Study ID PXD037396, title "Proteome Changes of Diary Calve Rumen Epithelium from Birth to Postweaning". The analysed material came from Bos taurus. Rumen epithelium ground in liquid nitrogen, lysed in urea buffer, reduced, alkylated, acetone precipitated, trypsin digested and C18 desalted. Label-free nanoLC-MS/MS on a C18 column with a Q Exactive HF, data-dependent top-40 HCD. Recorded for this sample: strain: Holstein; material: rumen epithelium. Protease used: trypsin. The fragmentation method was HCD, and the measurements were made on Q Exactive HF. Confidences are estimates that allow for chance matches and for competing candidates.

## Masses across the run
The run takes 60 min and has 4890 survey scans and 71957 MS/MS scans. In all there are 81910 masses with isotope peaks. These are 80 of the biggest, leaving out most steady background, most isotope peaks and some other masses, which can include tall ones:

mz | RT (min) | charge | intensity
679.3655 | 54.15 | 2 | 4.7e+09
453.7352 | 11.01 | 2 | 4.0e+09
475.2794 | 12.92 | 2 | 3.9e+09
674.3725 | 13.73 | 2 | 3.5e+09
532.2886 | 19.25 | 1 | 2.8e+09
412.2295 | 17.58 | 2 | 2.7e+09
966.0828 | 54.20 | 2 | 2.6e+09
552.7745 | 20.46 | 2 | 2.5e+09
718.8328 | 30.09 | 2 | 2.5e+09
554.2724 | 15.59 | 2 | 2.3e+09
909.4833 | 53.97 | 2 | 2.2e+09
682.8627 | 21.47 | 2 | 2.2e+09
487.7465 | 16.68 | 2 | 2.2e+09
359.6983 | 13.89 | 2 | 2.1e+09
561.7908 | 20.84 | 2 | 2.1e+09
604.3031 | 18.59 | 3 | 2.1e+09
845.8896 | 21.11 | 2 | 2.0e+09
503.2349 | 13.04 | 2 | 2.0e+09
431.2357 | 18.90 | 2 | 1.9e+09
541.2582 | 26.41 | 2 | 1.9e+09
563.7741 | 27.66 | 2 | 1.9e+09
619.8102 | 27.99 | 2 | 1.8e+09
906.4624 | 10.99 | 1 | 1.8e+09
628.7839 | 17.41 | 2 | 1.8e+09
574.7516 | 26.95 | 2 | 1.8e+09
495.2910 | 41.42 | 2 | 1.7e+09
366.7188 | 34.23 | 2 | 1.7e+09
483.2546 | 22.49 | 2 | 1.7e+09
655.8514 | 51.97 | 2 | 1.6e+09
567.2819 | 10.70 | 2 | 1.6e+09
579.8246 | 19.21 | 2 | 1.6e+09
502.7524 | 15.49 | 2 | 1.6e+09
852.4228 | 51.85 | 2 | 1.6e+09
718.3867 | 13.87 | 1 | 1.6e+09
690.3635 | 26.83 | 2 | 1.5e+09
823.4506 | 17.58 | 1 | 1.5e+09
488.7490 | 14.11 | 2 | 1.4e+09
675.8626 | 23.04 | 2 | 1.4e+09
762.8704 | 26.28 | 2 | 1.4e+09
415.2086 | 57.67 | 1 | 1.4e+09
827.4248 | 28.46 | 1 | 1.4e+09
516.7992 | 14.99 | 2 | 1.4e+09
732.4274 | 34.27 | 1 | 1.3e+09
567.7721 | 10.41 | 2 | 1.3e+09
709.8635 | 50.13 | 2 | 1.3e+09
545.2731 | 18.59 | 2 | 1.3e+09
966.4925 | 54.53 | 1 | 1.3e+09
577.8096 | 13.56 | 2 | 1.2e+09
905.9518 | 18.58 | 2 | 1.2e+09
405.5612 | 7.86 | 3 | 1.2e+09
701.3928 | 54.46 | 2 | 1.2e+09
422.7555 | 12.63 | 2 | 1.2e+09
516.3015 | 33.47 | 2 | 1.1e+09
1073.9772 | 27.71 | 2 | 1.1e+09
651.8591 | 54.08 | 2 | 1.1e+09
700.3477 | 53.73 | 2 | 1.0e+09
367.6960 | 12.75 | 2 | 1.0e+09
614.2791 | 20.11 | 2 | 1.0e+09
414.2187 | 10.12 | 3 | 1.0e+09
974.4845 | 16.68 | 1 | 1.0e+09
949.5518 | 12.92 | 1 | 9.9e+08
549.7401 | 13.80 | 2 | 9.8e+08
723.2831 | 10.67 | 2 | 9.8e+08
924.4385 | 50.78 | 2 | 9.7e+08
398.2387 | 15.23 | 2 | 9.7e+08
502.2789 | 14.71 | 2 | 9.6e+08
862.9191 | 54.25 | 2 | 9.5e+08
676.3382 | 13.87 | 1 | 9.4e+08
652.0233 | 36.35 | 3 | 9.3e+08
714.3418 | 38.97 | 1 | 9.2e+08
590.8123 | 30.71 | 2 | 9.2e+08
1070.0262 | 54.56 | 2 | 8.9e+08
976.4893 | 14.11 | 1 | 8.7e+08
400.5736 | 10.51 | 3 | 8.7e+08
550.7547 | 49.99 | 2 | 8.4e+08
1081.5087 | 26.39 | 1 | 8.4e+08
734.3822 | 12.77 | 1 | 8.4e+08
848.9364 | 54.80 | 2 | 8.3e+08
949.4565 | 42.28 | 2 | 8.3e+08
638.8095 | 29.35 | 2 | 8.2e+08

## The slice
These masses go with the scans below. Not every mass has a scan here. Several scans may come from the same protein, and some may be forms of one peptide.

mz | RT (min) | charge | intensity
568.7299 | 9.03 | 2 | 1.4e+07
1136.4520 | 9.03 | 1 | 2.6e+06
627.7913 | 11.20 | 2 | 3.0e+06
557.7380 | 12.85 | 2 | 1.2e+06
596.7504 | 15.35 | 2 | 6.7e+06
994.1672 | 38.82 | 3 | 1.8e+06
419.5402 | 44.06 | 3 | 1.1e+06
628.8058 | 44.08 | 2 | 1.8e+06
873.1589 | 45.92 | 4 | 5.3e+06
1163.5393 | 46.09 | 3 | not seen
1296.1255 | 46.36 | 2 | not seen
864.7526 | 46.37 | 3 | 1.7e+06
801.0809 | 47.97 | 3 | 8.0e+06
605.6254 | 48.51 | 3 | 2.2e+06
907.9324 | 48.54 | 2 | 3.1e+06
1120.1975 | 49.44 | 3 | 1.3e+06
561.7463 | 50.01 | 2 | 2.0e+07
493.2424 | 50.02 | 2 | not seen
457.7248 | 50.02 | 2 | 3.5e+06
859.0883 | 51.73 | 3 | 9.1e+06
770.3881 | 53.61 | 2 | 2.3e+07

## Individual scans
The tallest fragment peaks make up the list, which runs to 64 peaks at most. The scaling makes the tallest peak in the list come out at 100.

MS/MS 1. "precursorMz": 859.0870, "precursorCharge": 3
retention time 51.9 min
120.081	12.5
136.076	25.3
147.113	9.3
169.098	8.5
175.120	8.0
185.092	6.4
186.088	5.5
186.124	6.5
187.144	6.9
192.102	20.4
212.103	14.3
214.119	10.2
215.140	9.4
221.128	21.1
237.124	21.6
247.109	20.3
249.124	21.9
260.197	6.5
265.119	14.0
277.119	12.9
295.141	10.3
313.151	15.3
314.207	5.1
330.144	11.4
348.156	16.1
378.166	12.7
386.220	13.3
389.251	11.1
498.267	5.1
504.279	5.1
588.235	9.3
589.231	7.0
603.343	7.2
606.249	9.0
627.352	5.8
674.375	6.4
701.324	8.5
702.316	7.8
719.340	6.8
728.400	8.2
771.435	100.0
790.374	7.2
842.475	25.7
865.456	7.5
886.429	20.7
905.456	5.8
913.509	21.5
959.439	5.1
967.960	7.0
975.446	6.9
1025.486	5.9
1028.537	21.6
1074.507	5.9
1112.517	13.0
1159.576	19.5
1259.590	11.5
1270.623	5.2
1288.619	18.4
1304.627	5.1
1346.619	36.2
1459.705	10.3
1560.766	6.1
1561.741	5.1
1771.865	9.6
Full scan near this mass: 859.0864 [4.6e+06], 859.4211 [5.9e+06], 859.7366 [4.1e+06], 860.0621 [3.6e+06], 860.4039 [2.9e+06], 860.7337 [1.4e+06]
Fragment assignments: 120.081 Imm-F; 169.098 int(AP); 175.120 y1; 186.088 int(GQ); 186.124 y3-H2O^2; 187.144 int(LT-CO); 214.119 int(VN); 215.140 int(LT); 249.124 a2; 277.119 b2; 386.220 y7^2; 389.251 y3; 504.279 y4; 588.235 b5-H2O; 589.231 b5-NH3; 603.343 y5; 606.249 b5; 674.375 y6; 701.324 b6-H2O; 702.316 b6-NH3; 719.340 b6; 771.435 y7; 790.374 b7; 842.475 y8; 913.509 y9; 975.446 b9; 1028.537 y10; 1074.507 b10; 1159.576 y11; 1270.623 b12-NH3; 1288.619 y12
Top candidate: EFSNQLAGQVNVEMDAAPAVDLTR [99%]
Protein: KRT15 protein (KRT15, Q17QL7)

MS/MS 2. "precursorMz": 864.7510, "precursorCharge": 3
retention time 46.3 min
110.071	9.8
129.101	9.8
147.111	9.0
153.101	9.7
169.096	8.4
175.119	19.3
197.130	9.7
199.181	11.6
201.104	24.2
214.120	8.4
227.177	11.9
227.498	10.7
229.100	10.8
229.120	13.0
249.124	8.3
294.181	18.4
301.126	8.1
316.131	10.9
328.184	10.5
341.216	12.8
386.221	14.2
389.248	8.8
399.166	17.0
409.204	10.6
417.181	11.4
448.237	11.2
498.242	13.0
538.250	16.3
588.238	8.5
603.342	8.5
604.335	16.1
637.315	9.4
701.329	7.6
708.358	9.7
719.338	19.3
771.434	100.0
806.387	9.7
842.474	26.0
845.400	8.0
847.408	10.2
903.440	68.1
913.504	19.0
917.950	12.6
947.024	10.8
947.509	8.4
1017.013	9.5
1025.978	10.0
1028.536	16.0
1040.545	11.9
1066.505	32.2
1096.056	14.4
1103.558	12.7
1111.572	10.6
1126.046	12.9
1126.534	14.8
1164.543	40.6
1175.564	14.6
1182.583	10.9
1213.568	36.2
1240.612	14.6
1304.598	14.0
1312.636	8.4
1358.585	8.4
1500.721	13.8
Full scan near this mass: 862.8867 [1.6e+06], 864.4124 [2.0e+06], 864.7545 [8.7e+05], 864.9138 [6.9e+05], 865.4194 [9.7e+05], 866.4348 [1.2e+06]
Fragment assignments: 175.119 y1; 249.124 a2; 328.184 int(VDL); 386.221 y7^2; 389.248 y3; 588.238 b5-H2O; 603.342 y5; 701.329 b6-H2O; 719.338 b6; 771.434 y7; 842.474 y8; 847.408 b8; 913.504 y9; 1028.536 y10; 1111.572 y11-CH4SO; 1175.564 y11; 1240.612 y12-CH4SO; 1304.598 y12; 1500.721 y14-NH3
Top candidate: EFSNQLAGQVNVEM(ox)DAAPAVDLTR selected as M+1 [80%] / EFSNQLAGQVN(deam)VEM(ox)DAAPAVDLTR [5%]
The extra dalton could be deamidation or an isotope peak.
Protein: KRT15 protein (KRT15, Q17QL7)

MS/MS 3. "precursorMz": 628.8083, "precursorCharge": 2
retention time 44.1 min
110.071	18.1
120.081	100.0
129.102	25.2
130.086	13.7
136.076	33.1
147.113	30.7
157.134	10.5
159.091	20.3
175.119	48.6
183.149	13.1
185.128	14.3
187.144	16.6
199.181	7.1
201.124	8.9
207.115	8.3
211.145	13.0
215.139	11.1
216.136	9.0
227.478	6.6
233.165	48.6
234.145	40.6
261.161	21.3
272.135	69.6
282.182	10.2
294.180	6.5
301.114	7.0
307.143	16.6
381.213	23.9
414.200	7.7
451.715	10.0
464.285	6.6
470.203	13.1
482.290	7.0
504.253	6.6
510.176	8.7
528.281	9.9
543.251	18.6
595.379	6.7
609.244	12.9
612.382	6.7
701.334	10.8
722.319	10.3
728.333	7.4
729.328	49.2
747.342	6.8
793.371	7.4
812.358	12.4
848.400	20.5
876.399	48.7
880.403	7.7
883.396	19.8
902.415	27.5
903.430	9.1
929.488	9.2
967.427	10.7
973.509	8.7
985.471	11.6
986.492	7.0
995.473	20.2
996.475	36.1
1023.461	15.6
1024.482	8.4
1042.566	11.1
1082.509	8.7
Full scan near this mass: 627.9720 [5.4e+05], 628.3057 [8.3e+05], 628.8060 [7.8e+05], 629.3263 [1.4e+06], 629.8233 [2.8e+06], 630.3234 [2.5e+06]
Fragment assignments: 120.081 Imm-F; 129.102 y1-H2O; 130.086 y1-NH3; 147.113 y1; 159.091 Imm-W; 216.136 y2-H2O; 234.145 y2; 272.135 b2; 381.213 y3; 528.281 y4; 543.251 b5; 701.334 a6; 729.328 b6; 848.400 a7; 876.399 b7; 985.471 y8; 995.473 a8; 1023.461 b8
Top candidate: RDAEAWFFSK [99%]
Protein: KRT15 protein (KRT15, Q17QL7)

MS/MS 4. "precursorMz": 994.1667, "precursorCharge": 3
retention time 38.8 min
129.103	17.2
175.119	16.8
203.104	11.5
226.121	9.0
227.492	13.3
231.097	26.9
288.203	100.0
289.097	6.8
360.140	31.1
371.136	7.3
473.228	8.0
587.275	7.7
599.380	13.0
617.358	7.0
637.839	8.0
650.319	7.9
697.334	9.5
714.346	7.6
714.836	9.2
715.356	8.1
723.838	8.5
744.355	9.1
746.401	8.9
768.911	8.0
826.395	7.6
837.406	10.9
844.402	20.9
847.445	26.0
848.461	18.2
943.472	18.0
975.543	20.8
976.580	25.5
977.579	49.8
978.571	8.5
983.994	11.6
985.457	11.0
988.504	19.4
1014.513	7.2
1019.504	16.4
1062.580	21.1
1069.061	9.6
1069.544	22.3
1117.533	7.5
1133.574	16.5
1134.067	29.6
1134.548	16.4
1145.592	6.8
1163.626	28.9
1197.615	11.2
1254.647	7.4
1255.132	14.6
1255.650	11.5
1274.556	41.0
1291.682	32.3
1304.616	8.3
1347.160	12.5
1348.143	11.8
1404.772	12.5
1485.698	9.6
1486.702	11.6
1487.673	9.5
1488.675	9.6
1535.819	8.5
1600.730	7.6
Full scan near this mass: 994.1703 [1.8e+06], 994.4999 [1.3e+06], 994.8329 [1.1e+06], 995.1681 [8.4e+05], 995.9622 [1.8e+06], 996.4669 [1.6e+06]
Fragment assignments: 175.119 y1; 203.104 a2; 231.097 b2; 288.203 y2; 360.140 b3; 473.228 b4; 587.275 b5; 617.358 y5; 637.839 y11-NH3^2; 650.319 b12-NH3^2; 714.346 b13-H2O^2; 714.836 b13-NH3^2; 715.356 b6; 746.401 y6; 826.395 b7-H2O; 844.402 b7; 847.445 y7; 943.472 b8; 975.543 y8; 983.994 y17^2; 988.504 precursor-NH3^3; 1014.513 b9; 1019.504 y18^2; 1062.580 y9; 1069.061 y19^2; 1133.574 y20^2; 1134.067 y20^2+i; 1163.626 y10; 1197.615 y21^2; 1254.647 y22^2; 1291.682 y11; 1347.160 b24^2; 1404.772 y12; 1535.819 y13
Top candidate: TEELNKEVASNTEMIQTSKTEITDLR [99%]
Protein: KRT15 protein (KRT15, Q17QL7)

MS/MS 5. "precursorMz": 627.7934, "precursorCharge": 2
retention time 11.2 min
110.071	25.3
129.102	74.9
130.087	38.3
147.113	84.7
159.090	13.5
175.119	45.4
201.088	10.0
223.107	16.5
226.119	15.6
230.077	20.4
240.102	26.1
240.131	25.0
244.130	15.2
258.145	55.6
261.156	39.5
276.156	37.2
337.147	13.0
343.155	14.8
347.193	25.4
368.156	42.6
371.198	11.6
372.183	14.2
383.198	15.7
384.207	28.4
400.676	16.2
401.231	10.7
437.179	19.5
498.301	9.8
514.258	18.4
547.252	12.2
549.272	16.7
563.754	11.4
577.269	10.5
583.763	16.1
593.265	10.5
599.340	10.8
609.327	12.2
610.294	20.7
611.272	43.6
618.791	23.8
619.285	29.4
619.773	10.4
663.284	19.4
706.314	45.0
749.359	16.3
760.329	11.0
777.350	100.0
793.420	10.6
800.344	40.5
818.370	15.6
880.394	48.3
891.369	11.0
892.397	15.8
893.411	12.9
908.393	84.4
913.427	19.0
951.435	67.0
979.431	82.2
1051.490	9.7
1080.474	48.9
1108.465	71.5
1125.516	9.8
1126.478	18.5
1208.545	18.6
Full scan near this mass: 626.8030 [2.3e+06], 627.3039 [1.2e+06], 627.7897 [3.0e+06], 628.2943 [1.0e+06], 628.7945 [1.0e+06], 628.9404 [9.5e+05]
Fragment assignments: 129.102 y1-H2O; 130.087 y1-NH3; 147.113 y1; 201.088 int(EA); 258.145 y2-H2O; 276.156 y2; 347.193 y3; 549.272 y5; 577.269 b4; 618.791 precursor-H2O^2; 619.285 precursor-NH3^2; 706.314 b5; 749.359 a6; 760.329 b6-NH3; 777.350 b6; 880.394 a7; 891.369 b7-NH3; 908.393 b7; 951.435 y8-H2O; 979.431 b8; 1080.474 y9-H2O; 1108.465 b9
Top candidate: REQYEAMAEK [99%]
Protein: KRT15 protein (KRT15, Q17QL7)

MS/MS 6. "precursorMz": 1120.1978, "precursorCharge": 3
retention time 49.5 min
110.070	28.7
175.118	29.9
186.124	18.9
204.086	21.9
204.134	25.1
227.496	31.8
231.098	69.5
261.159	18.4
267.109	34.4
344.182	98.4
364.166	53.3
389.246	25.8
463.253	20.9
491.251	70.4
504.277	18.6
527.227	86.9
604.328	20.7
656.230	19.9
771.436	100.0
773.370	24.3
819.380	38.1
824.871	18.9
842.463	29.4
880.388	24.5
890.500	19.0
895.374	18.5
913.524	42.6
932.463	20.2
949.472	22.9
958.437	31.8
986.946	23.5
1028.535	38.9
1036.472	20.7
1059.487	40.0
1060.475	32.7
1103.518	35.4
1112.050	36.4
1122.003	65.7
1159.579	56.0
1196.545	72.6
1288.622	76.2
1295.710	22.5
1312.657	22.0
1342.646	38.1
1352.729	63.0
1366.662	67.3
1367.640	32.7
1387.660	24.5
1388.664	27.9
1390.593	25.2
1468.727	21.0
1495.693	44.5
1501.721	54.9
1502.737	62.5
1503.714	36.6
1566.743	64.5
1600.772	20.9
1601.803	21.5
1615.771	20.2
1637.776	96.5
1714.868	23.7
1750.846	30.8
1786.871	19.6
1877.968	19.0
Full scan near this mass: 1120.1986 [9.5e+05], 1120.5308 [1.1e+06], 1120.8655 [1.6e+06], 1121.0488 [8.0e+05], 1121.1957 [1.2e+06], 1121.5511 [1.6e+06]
Compared with scan 1, the neutral mass is about 783.33 Da heavier. The peaks in common include that scan's y3, y4, y7, y8, y9, y10, y11 and y12.
Fragment assignments: 110.070 Imm-H; 175.118 y1; 186.124 y3-H2O^2; 267.109 b2; 389.246 y3; 504.277 y4; 656.230 b5; 771.436 y7; 842.463 y8; 895.374 b7-H2O; 913.524 y9; 1028.535 y10; 1159.579 y11; 1288.622 y12; 1501.721 y14; 1502.737 y14+i; 1600.772 y15
Top candidate: HEEEMKEFSNQLAGQVNVEMDAAPAVDLTR [90%]
Protein: KRT15 protein (KRT15, Q17QL7)

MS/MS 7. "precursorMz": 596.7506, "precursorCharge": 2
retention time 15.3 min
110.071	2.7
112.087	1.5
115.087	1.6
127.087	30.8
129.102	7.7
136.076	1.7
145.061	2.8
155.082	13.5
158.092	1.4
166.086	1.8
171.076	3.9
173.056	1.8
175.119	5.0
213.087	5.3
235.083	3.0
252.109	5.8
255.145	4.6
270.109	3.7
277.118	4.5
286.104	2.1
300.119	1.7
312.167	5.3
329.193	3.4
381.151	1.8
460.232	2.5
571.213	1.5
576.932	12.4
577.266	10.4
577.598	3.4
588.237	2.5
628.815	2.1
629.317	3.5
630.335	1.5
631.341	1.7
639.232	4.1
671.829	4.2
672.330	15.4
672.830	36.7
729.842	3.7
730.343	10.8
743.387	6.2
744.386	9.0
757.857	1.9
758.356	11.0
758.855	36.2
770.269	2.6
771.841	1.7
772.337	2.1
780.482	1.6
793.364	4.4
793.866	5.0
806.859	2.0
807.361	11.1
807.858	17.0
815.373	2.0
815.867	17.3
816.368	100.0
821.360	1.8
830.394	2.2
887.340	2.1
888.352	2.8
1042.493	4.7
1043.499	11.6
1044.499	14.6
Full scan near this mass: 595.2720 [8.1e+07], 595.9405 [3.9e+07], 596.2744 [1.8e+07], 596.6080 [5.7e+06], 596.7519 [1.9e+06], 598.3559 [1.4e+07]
Fragment assignments: 110.071 Imm-H; 166.086 y1; 235.083 b2-NH3; 252.109 b2; 277.118 y2-H2O; 381.151 b3; 588.237 precursor-NH3^2; 639.232 b5; 770.269 b6
Top candidate: NHEEEMKEF [55%]
Protein: KRT15 protein (KRT15, Q17QL7), if the peptide is right

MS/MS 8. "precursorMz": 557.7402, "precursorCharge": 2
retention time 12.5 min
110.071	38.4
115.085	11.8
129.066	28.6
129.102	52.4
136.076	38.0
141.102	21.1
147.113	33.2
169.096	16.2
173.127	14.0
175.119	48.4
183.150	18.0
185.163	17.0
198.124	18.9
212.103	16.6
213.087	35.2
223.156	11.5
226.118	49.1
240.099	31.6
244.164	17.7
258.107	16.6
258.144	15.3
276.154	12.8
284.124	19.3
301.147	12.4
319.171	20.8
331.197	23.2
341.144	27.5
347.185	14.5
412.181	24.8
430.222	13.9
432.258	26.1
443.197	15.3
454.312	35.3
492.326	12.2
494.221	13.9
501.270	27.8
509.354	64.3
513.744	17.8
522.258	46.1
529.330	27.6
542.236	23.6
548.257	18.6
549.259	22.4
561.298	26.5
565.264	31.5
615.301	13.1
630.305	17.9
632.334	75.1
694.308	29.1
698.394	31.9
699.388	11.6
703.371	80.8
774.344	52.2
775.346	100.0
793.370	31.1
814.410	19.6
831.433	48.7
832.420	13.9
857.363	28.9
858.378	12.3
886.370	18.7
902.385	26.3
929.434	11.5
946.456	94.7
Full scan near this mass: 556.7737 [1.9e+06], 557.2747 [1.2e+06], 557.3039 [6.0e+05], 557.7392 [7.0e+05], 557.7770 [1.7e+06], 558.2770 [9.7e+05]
Fragment assignments: 129.102 y1-H2O; 136.076 Imm-Y; 147.113 y1; 240.099 b2-H2O; 258.107 b2; 258.144 y2-H2O; 276.154 y2; 494.221 y4; 565.264 y5; 630.305 y6-CH4SO; 694.308 y6; 793.370 y7-CH4SO; 857.363 y7
Top candidate: EQYEAM(ox)AEK [90%]
Protein: KRT15 protein (KRT15, Q17QL7)

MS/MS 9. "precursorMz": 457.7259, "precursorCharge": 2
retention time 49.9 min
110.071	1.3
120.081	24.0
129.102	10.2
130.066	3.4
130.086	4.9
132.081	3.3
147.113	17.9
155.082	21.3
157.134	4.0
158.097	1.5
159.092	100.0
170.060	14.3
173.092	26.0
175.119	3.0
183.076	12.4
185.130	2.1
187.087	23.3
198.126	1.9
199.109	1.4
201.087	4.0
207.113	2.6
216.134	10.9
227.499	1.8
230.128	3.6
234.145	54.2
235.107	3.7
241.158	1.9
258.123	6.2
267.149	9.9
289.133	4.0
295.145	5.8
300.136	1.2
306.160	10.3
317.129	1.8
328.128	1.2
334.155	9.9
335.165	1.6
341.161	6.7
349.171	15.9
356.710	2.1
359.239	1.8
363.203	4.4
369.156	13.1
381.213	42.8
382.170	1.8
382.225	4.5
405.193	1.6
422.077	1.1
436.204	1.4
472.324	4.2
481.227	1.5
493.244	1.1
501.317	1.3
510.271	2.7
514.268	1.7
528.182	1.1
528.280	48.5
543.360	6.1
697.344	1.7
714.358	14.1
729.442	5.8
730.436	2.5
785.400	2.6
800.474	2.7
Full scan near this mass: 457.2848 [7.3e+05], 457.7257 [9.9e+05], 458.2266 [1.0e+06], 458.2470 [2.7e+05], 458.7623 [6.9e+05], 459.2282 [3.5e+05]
Against scan 3, the neutral mass is about 342.16 Da lighter. The peaks in common include that scan's y1, y2, y3 and y4. Shifted by that mass: that scan's b5 to 201.087 (b2 here).
Fragment assignments: 120.081 Imm-F; 129.102 y1-H2O; 130.086 y1-NH3; 147.113 y1; 159.092 Imm-W; 173.092 a2; 183.076 b2-H2O; 201.087 b2; 207.113 int(FS-CO); 216.134 y2-H2O; 230.128 int(AW-CO); 234.145 y2; 235.107 int(FS); 258.123 int(AW); 267.149 int(FF-CO); 295.145 int(FF); 306.160 int(WF-CO); 334.155 int(WF); 349.171 y5-NH3^2; 363.203 y3-H2O; 369.156 b3-H2O; 381.213 y3; 405.193 int(AWF); 481.227 int(WFF); 510.271 y4-H2O; 528.280 y4; 697.344 y5-NH3; 714.358 y5; 785.400 y6
Top candidate: EAWFFSK [99%]
Protein: KRT15 protein (KRT15, Q17QL7)

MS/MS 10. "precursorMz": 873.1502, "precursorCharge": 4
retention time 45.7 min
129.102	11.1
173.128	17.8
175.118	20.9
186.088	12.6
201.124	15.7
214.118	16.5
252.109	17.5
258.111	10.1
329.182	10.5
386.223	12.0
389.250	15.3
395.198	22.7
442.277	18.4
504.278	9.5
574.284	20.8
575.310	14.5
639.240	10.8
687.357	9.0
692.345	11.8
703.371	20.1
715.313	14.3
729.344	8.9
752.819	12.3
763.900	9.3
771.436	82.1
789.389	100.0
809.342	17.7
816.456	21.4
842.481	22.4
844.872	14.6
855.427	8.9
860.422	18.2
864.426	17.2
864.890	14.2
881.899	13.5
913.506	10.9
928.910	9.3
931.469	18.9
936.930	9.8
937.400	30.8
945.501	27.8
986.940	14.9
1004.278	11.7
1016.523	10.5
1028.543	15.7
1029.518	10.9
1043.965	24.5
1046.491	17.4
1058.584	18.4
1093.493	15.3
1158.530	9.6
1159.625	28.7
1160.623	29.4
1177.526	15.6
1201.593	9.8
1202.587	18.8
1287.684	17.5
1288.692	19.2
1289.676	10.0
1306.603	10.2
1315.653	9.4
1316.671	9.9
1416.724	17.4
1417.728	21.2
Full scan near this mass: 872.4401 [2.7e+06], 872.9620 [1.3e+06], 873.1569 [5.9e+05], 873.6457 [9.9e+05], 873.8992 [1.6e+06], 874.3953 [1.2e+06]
Compared with scan 6, this peptide measures about 131.00 Da heavier. Shared peaks include that scan's y1, y3, y4, y7, y8, y9 and y10.
Fragment assignments: 175.118 y1; 252.109 b2; 258.111 int(DAA); 329.182 y6-NH3^2; 386.223 y7^2; 389.250 y3; 504.278 y4; 639.240 b5; 729.344 b19^3; 752.819 b12^2; 771.436 y7; 809.342 b13^2; 842.481 y8; 844.872 b14^2; 864.426 y16-NH3^2; 913.506 y9; 937.400 b16^2; 986.940 b17^2; 1028.543 y10; 1043.965 b18^2; 1093.493 b19^2; 1158.530 y11-NH3
Top candidate: NHEEEMKEFSN(deam)QLAGQVNVEM(ox)DAAPAVDLTR [75%] / NHEEEMKEFSNQ(deam)LAGQVNVEM(ox)DAAPAVDLTR [15%]
The fragments leave the site open.
Protein: KRT15 protein (KRT15, Q17QL7)

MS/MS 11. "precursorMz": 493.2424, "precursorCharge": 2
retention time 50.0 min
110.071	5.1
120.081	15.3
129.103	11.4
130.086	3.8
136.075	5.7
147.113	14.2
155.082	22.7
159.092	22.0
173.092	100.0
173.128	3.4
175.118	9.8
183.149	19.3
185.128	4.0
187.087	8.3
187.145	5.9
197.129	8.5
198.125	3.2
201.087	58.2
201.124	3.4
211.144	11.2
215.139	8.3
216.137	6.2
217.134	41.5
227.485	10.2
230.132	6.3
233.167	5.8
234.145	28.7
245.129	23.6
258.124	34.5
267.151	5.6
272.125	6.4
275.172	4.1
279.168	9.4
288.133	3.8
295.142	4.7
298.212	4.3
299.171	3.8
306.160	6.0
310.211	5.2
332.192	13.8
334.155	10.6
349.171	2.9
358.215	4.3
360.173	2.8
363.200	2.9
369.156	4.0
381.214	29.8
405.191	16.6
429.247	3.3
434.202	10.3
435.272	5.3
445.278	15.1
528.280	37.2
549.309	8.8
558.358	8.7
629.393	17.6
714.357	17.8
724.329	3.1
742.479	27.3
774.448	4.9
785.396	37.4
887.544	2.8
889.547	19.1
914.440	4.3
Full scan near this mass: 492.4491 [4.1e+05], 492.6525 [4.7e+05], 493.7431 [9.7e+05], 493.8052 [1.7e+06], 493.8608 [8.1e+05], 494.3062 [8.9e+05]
Relative to scan 9, this peptide measures about 71.03 Da heavier. Shared peaks include that scan's y1, y2, y3, y4, y5 and y6. Shifted by that mass: that scan's b2 to 272.125 (b3 here).
Fragment assignments: 120.081 Imm-F; 129.103 y1-H2O; 130.086 y1-NH3; 147.113 y1; 159.092 Imm-W; 173.092 a2; 201.087 b2; 216.137 y2-H2O; 234.145 y2; 258.124 int(AW); 267.151 int(FF-CO); 272.125 b3; 295.142 int(FF); 306.160 int(WF-CO); 334.155 int(WF); 349.171 y5-NH3^2; 363.200 y3-H2O; 381.214 y3; 405.191 int(AWF); 528.280 y4; 714.357 y5; 785.396 y6; 914.440 y7
Top candidate: AEAWFFSK [99%]
Protein: KRT15 protein (KRT15, Q17QL7)

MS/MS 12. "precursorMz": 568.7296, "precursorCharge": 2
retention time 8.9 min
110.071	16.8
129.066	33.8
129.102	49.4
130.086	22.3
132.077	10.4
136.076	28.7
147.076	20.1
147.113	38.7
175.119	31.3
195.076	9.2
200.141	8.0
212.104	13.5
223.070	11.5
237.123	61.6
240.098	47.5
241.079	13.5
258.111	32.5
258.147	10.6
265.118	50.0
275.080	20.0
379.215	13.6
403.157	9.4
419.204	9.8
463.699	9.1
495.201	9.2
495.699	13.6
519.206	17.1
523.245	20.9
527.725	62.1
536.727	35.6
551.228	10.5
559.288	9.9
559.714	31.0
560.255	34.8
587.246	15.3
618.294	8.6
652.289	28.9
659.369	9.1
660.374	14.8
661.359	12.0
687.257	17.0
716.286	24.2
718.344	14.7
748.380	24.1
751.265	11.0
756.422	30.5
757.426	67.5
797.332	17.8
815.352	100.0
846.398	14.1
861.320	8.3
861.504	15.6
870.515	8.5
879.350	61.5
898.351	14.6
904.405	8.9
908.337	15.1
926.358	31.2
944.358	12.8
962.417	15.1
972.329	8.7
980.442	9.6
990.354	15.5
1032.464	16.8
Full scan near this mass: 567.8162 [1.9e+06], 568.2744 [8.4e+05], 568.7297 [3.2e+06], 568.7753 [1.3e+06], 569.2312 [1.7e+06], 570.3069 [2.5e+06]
Compared with scan 8, the neutral mass is about 21.98 Da heavier. The peaks in common include scan 8's b2 and y1. Shifted by that mass: scan 8's y5 to 587.246, y6 to 716.286, y7 to 879.350.
Fragment assignments: 129.102 y1-H2O; 130.086 y1-NH3; 136.076 Imm-Y; 147.113 y1; 240.098 b2-H2O; 241.079 b2-NH3; 258.111 b2; 403.157 b3-H2O; 495.201 y8-H2O^2; 495.699 y8-NH3^2; 523.245 y5-CH4SO; 536.727 precursor-CH4SO^2; 559.714 precursor-H2O^2; 587.246 y5; 652.289 y6-CH4SO; 716.286 y6; 751.265 b6-NH3; 815.352 y7-CH4SO; 879.350 y7; 972.329 b8-H2O; 990.354 b8
Top candidate: EQYEAM(ox)AEK, carrying a sodium ion in place of a proton (+21.982 Da) at an undetermined site [90%]
Protein: KRT15 protein (KRT15, Q17QL7)

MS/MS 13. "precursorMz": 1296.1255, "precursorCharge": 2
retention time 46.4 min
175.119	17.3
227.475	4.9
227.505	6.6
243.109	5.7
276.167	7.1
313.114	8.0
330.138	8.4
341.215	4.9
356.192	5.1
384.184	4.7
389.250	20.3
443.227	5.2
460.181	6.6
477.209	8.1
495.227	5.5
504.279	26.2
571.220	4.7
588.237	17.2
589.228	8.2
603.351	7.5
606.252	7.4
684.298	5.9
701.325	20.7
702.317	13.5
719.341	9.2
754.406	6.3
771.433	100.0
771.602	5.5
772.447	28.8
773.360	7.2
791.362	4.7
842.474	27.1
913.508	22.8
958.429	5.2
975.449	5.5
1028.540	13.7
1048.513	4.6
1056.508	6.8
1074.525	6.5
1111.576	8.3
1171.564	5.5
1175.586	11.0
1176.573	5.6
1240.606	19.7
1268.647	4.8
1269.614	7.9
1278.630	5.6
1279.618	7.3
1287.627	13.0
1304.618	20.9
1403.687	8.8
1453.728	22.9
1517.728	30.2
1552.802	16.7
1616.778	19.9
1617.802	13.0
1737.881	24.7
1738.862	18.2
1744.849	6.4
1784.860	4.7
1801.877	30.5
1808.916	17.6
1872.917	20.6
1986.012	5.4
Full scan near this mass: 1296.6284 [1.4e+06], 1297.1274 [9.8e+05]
Compared with scan 1, the neutral mass is about 16.00 Da heavier. The peaks in common include scan 1's y1, y3, y4, y5, y7, y8, y9 and y10. Shifted by that mass: that scan's y11 to 1175.586, y12 to 1304.618.
Fragment assignments: 175.119 y1; 243.109 int(NQ); 276.167 y2; 330.138 int(SNQ); 356.192 int(NQL); 389.250 y3; 443.227 int(SNQL); 460.181 b4-H2O; 477.209 int(FSNQ); 504.279 y4; 588.237 b5-H2O; 589.228 b5-NH3; 603.351 y5; 606.252 b5; 701.325 b6-H2O; 702.317 b6-NH3; 719.341 b6; 754.406 y7-NH3; 771.433 y7; 842.474 y8; 913.508 y9; 958.429 b9-NH3; 975.449 b9; 1028.540 y10; 1048.513 y20-H2O^2; 1056.508 b10-H2O; 1074.525 b10; 1111.576 y11-CH4SO; 1175.586 y11; 1269.614 b12-H2O; 1287.627 b12; 1304.618 y12; 1403.687 y13; 1453.728 y14-CH4SO; 1517.728 y14; 1552.802 y15-CH4SO; 1616.778 y15; 1737.881 y17-CH4SO; 1744.849 y16; 1784.860 y17-NH3; 1801.877 y17; 1808.916 y18-CH4SO; 1872.917 y18; 1986.012 y19
Top candidate: EFSNQLAGQVNVEM(ox)DAAPAVDLTR [99%]
Protein: KRT15 protein (KRT15, Q17QL7)

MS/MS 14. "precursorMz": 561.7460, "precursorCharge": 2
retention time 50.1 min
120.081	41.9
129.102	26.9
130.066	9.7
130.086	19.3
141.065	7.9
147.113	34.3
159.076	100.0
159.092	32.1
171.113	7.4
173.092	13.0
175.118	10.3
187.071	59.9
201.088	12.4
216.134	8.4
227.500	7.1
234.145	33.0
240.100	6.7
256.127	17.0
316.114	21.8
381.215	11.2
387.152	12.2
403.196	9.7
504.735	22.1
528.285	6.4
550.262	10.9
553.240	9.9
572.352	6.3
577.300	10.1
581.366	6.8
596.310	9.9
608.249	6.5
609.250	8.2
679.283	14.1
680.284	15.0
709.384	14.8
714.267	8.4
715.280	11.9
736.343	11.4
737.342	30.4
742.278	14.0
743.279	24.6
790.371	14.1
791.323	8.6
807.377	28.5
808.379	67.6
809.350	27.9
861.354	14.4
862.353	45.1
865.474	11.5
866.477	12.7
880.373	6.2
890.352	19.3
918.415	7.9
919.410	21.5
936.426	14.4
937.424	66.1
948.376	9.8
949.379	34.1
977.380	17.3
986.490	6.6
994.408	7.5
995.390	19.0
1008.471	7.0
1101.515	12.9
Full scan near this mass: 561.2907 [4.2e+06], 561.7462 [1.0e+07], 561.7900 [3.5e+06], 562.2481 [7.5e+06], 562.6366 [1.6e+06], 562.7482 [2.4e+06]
Fragment assignments: no assignments
Top candidate: no reliable match

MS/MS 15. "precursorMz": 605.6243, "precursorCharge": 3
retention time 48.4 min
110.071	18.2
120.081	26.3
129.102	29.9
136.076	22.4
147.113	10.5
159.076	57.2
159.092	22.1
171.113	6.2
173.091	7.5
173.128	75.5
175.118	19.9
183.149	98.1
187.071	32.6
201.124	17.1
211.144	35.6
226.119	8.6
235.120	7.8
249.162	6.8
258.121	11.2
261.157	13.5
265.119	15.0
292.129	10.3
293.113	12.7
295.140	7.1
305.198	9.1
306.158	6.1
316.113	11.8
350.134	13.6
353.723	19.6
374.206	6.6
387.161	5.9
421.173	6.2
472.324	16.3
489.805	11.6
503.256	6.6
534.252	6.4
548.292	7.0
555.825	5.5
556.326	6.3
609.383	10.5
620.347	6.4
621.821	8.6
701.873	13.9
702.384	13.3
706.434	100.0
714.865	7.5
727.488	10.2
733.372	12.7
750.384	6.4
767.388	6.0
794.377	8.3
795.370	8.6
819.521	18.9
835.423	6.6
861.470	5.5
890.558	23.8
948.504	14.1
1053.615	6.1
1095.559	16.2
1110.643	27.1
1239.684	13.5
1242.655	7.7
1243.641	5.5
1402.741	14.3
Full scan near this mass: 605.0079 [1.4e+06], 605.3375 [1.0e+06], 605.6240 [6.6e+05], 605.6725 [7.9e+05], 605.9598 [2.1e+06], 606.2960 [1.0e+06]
Fragment assignments: 120.081 Imm-F; 129.102 y1-H2O; 147.113 y1; 159.076 a2; 159.092 Imm-W; 187.071 b2; 261.157 y2; 316.113 b3; 548.292 y9^2; 621.821 y10^2; 714.865 y11^2; 733.372 y6; 750.384 y12^2; 861.470 y7; 948.504 y8; 1095.559 y9; 1242.655 y10
Top candidate: DAEAWFFSKTEELNK [99%]
Protein: KRT15 protein (KRT15, Q17QL7)

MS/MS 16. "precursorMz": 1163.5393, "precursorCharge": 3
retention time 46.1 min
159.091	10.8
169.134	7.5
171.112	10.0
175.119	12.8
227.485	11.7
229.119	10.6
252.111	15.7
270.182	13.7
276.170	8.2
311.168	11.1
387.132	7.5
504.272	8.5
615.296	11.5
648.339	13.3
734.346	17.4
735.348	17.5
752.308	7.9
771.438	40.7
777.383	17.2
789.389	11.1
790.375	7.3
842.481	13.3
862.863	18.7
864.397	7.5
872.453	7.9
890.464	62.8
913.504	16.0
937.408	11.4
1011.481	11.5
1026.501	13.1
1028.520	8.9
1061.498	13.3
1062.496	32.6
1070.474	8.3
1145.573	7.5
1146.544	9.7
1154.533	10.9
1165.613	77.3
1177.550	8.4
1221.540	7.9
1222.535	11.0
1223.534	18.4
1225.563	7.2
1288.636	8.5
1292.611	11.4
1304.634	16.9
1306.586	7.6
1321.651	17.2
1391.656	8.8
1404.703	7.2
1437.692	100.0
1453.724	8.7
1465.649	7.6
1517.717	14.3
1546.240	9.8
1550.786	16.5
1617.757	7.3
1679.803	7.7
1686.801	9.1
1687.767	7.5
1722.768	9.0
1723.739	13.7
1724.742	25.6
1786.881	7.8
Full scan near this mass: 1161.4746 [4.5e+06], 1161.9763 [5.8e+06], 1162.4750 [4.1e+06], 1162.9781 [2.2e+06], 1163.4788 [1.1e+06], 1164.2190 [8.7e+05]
Relative to scan 13, the neutral mass is about 897.36 Da heavier. The peaks in common include scan 13's y2, y4, y7, y8, y9, y10, y12 and y14.
Fragment assignments: 175.119 y1; 252.111 b2; 276.170 y2; 504.272 y4; 752.308 b12^2; 771.438 y7; 842.481 y8; 913.504 y9; 1028.520 y10; 1222.535 b21-NH3^2; 1304.634 y12; 1453.724 y14-CH4SO; 1517.717 y14; 1546.240 y28-NH3^2; 1687.767 b14
Top candidate: NHEEEMKEFSNQLAGQVNVEM(ox)DAAPAVDLTR [90%]
Protein: KRT15 protein (KRT15, Q17QL7)

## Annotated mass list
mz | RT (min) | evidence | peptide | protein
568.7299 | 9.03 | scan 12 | EQYEAM(ox)AEK with a sodium ion in place of a proton (+21.982 Da) (unlocalised) | KRT15
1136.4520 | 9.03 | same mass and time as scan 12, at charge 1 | EQYEAM(ox)AEK plus a sodium ion in place of a proton (+21.982 Da), site not determined | KRT15
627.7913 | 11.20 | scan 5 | REQYEAMAEK | KRT15
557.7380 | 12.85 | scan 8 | EQYEAM(ox)AEK | KRT15
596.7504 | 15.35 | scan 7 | NHEEEMKEF (uncertain) | KRT15, if the peptide is right
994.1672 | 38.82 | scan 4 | TEELNKEVASNTEMIQTSKTEITDLR | KRT15
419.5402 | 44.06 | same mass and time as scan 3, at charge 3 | RDAEAWFFSK | KRT15
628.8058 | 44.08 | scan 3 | RDAEAWFFSK | KRT15
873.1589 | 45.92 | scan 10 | NHEEEMKEFSN(deam)QLAGQVNVEM(ox)DAAPAVDLTR (site uncertain) | KRT15
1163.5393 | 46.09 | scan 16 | NHEEEMKEFSNQLAGQVNVEM(ox)DAAPAVDLTR | KRT15
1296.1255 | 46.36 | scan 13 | EFSNQLAGQVNVEM(ox)DAAPAVDLTR | KRT15
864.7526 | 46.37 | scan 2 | EFSNQLAGQVNVEM(ox)DAAPAVDLTR selected as M+1 (uncertain) | KRT15
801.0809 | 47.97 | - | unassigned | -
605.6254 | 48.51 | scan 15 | DAEAWFFSKTEELNK | KRT15
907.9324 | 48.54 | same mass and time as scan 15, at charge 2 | DAEAWFFSKTEELNK | KRT15
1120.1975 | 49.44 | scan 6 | HEEEMKEFSNQLAGQVNVEMDAAPAVDLTR | KRT15
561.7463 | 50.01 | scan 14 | unassigned | -
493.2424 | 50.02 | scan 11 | AEAWFFSK | KRT15
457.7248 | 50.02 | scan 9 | EAWFFSK | KRT15
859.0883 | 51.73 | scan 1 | EFSNQLAGQVNVEMDAAPAVDLTR | KRT15
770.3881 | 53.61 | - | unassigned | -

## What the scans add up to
- Scans 1, 2, 3, 4, 5, 6, 8, 9, 10, 11, 12, 13, 15 and 16: 10 peptides of KRT15 protein (KRT15, Q17QL7). These scans cover residues 241-271, 277-286 and 289-324 of its 453 residues. Scan 7 may belong here too.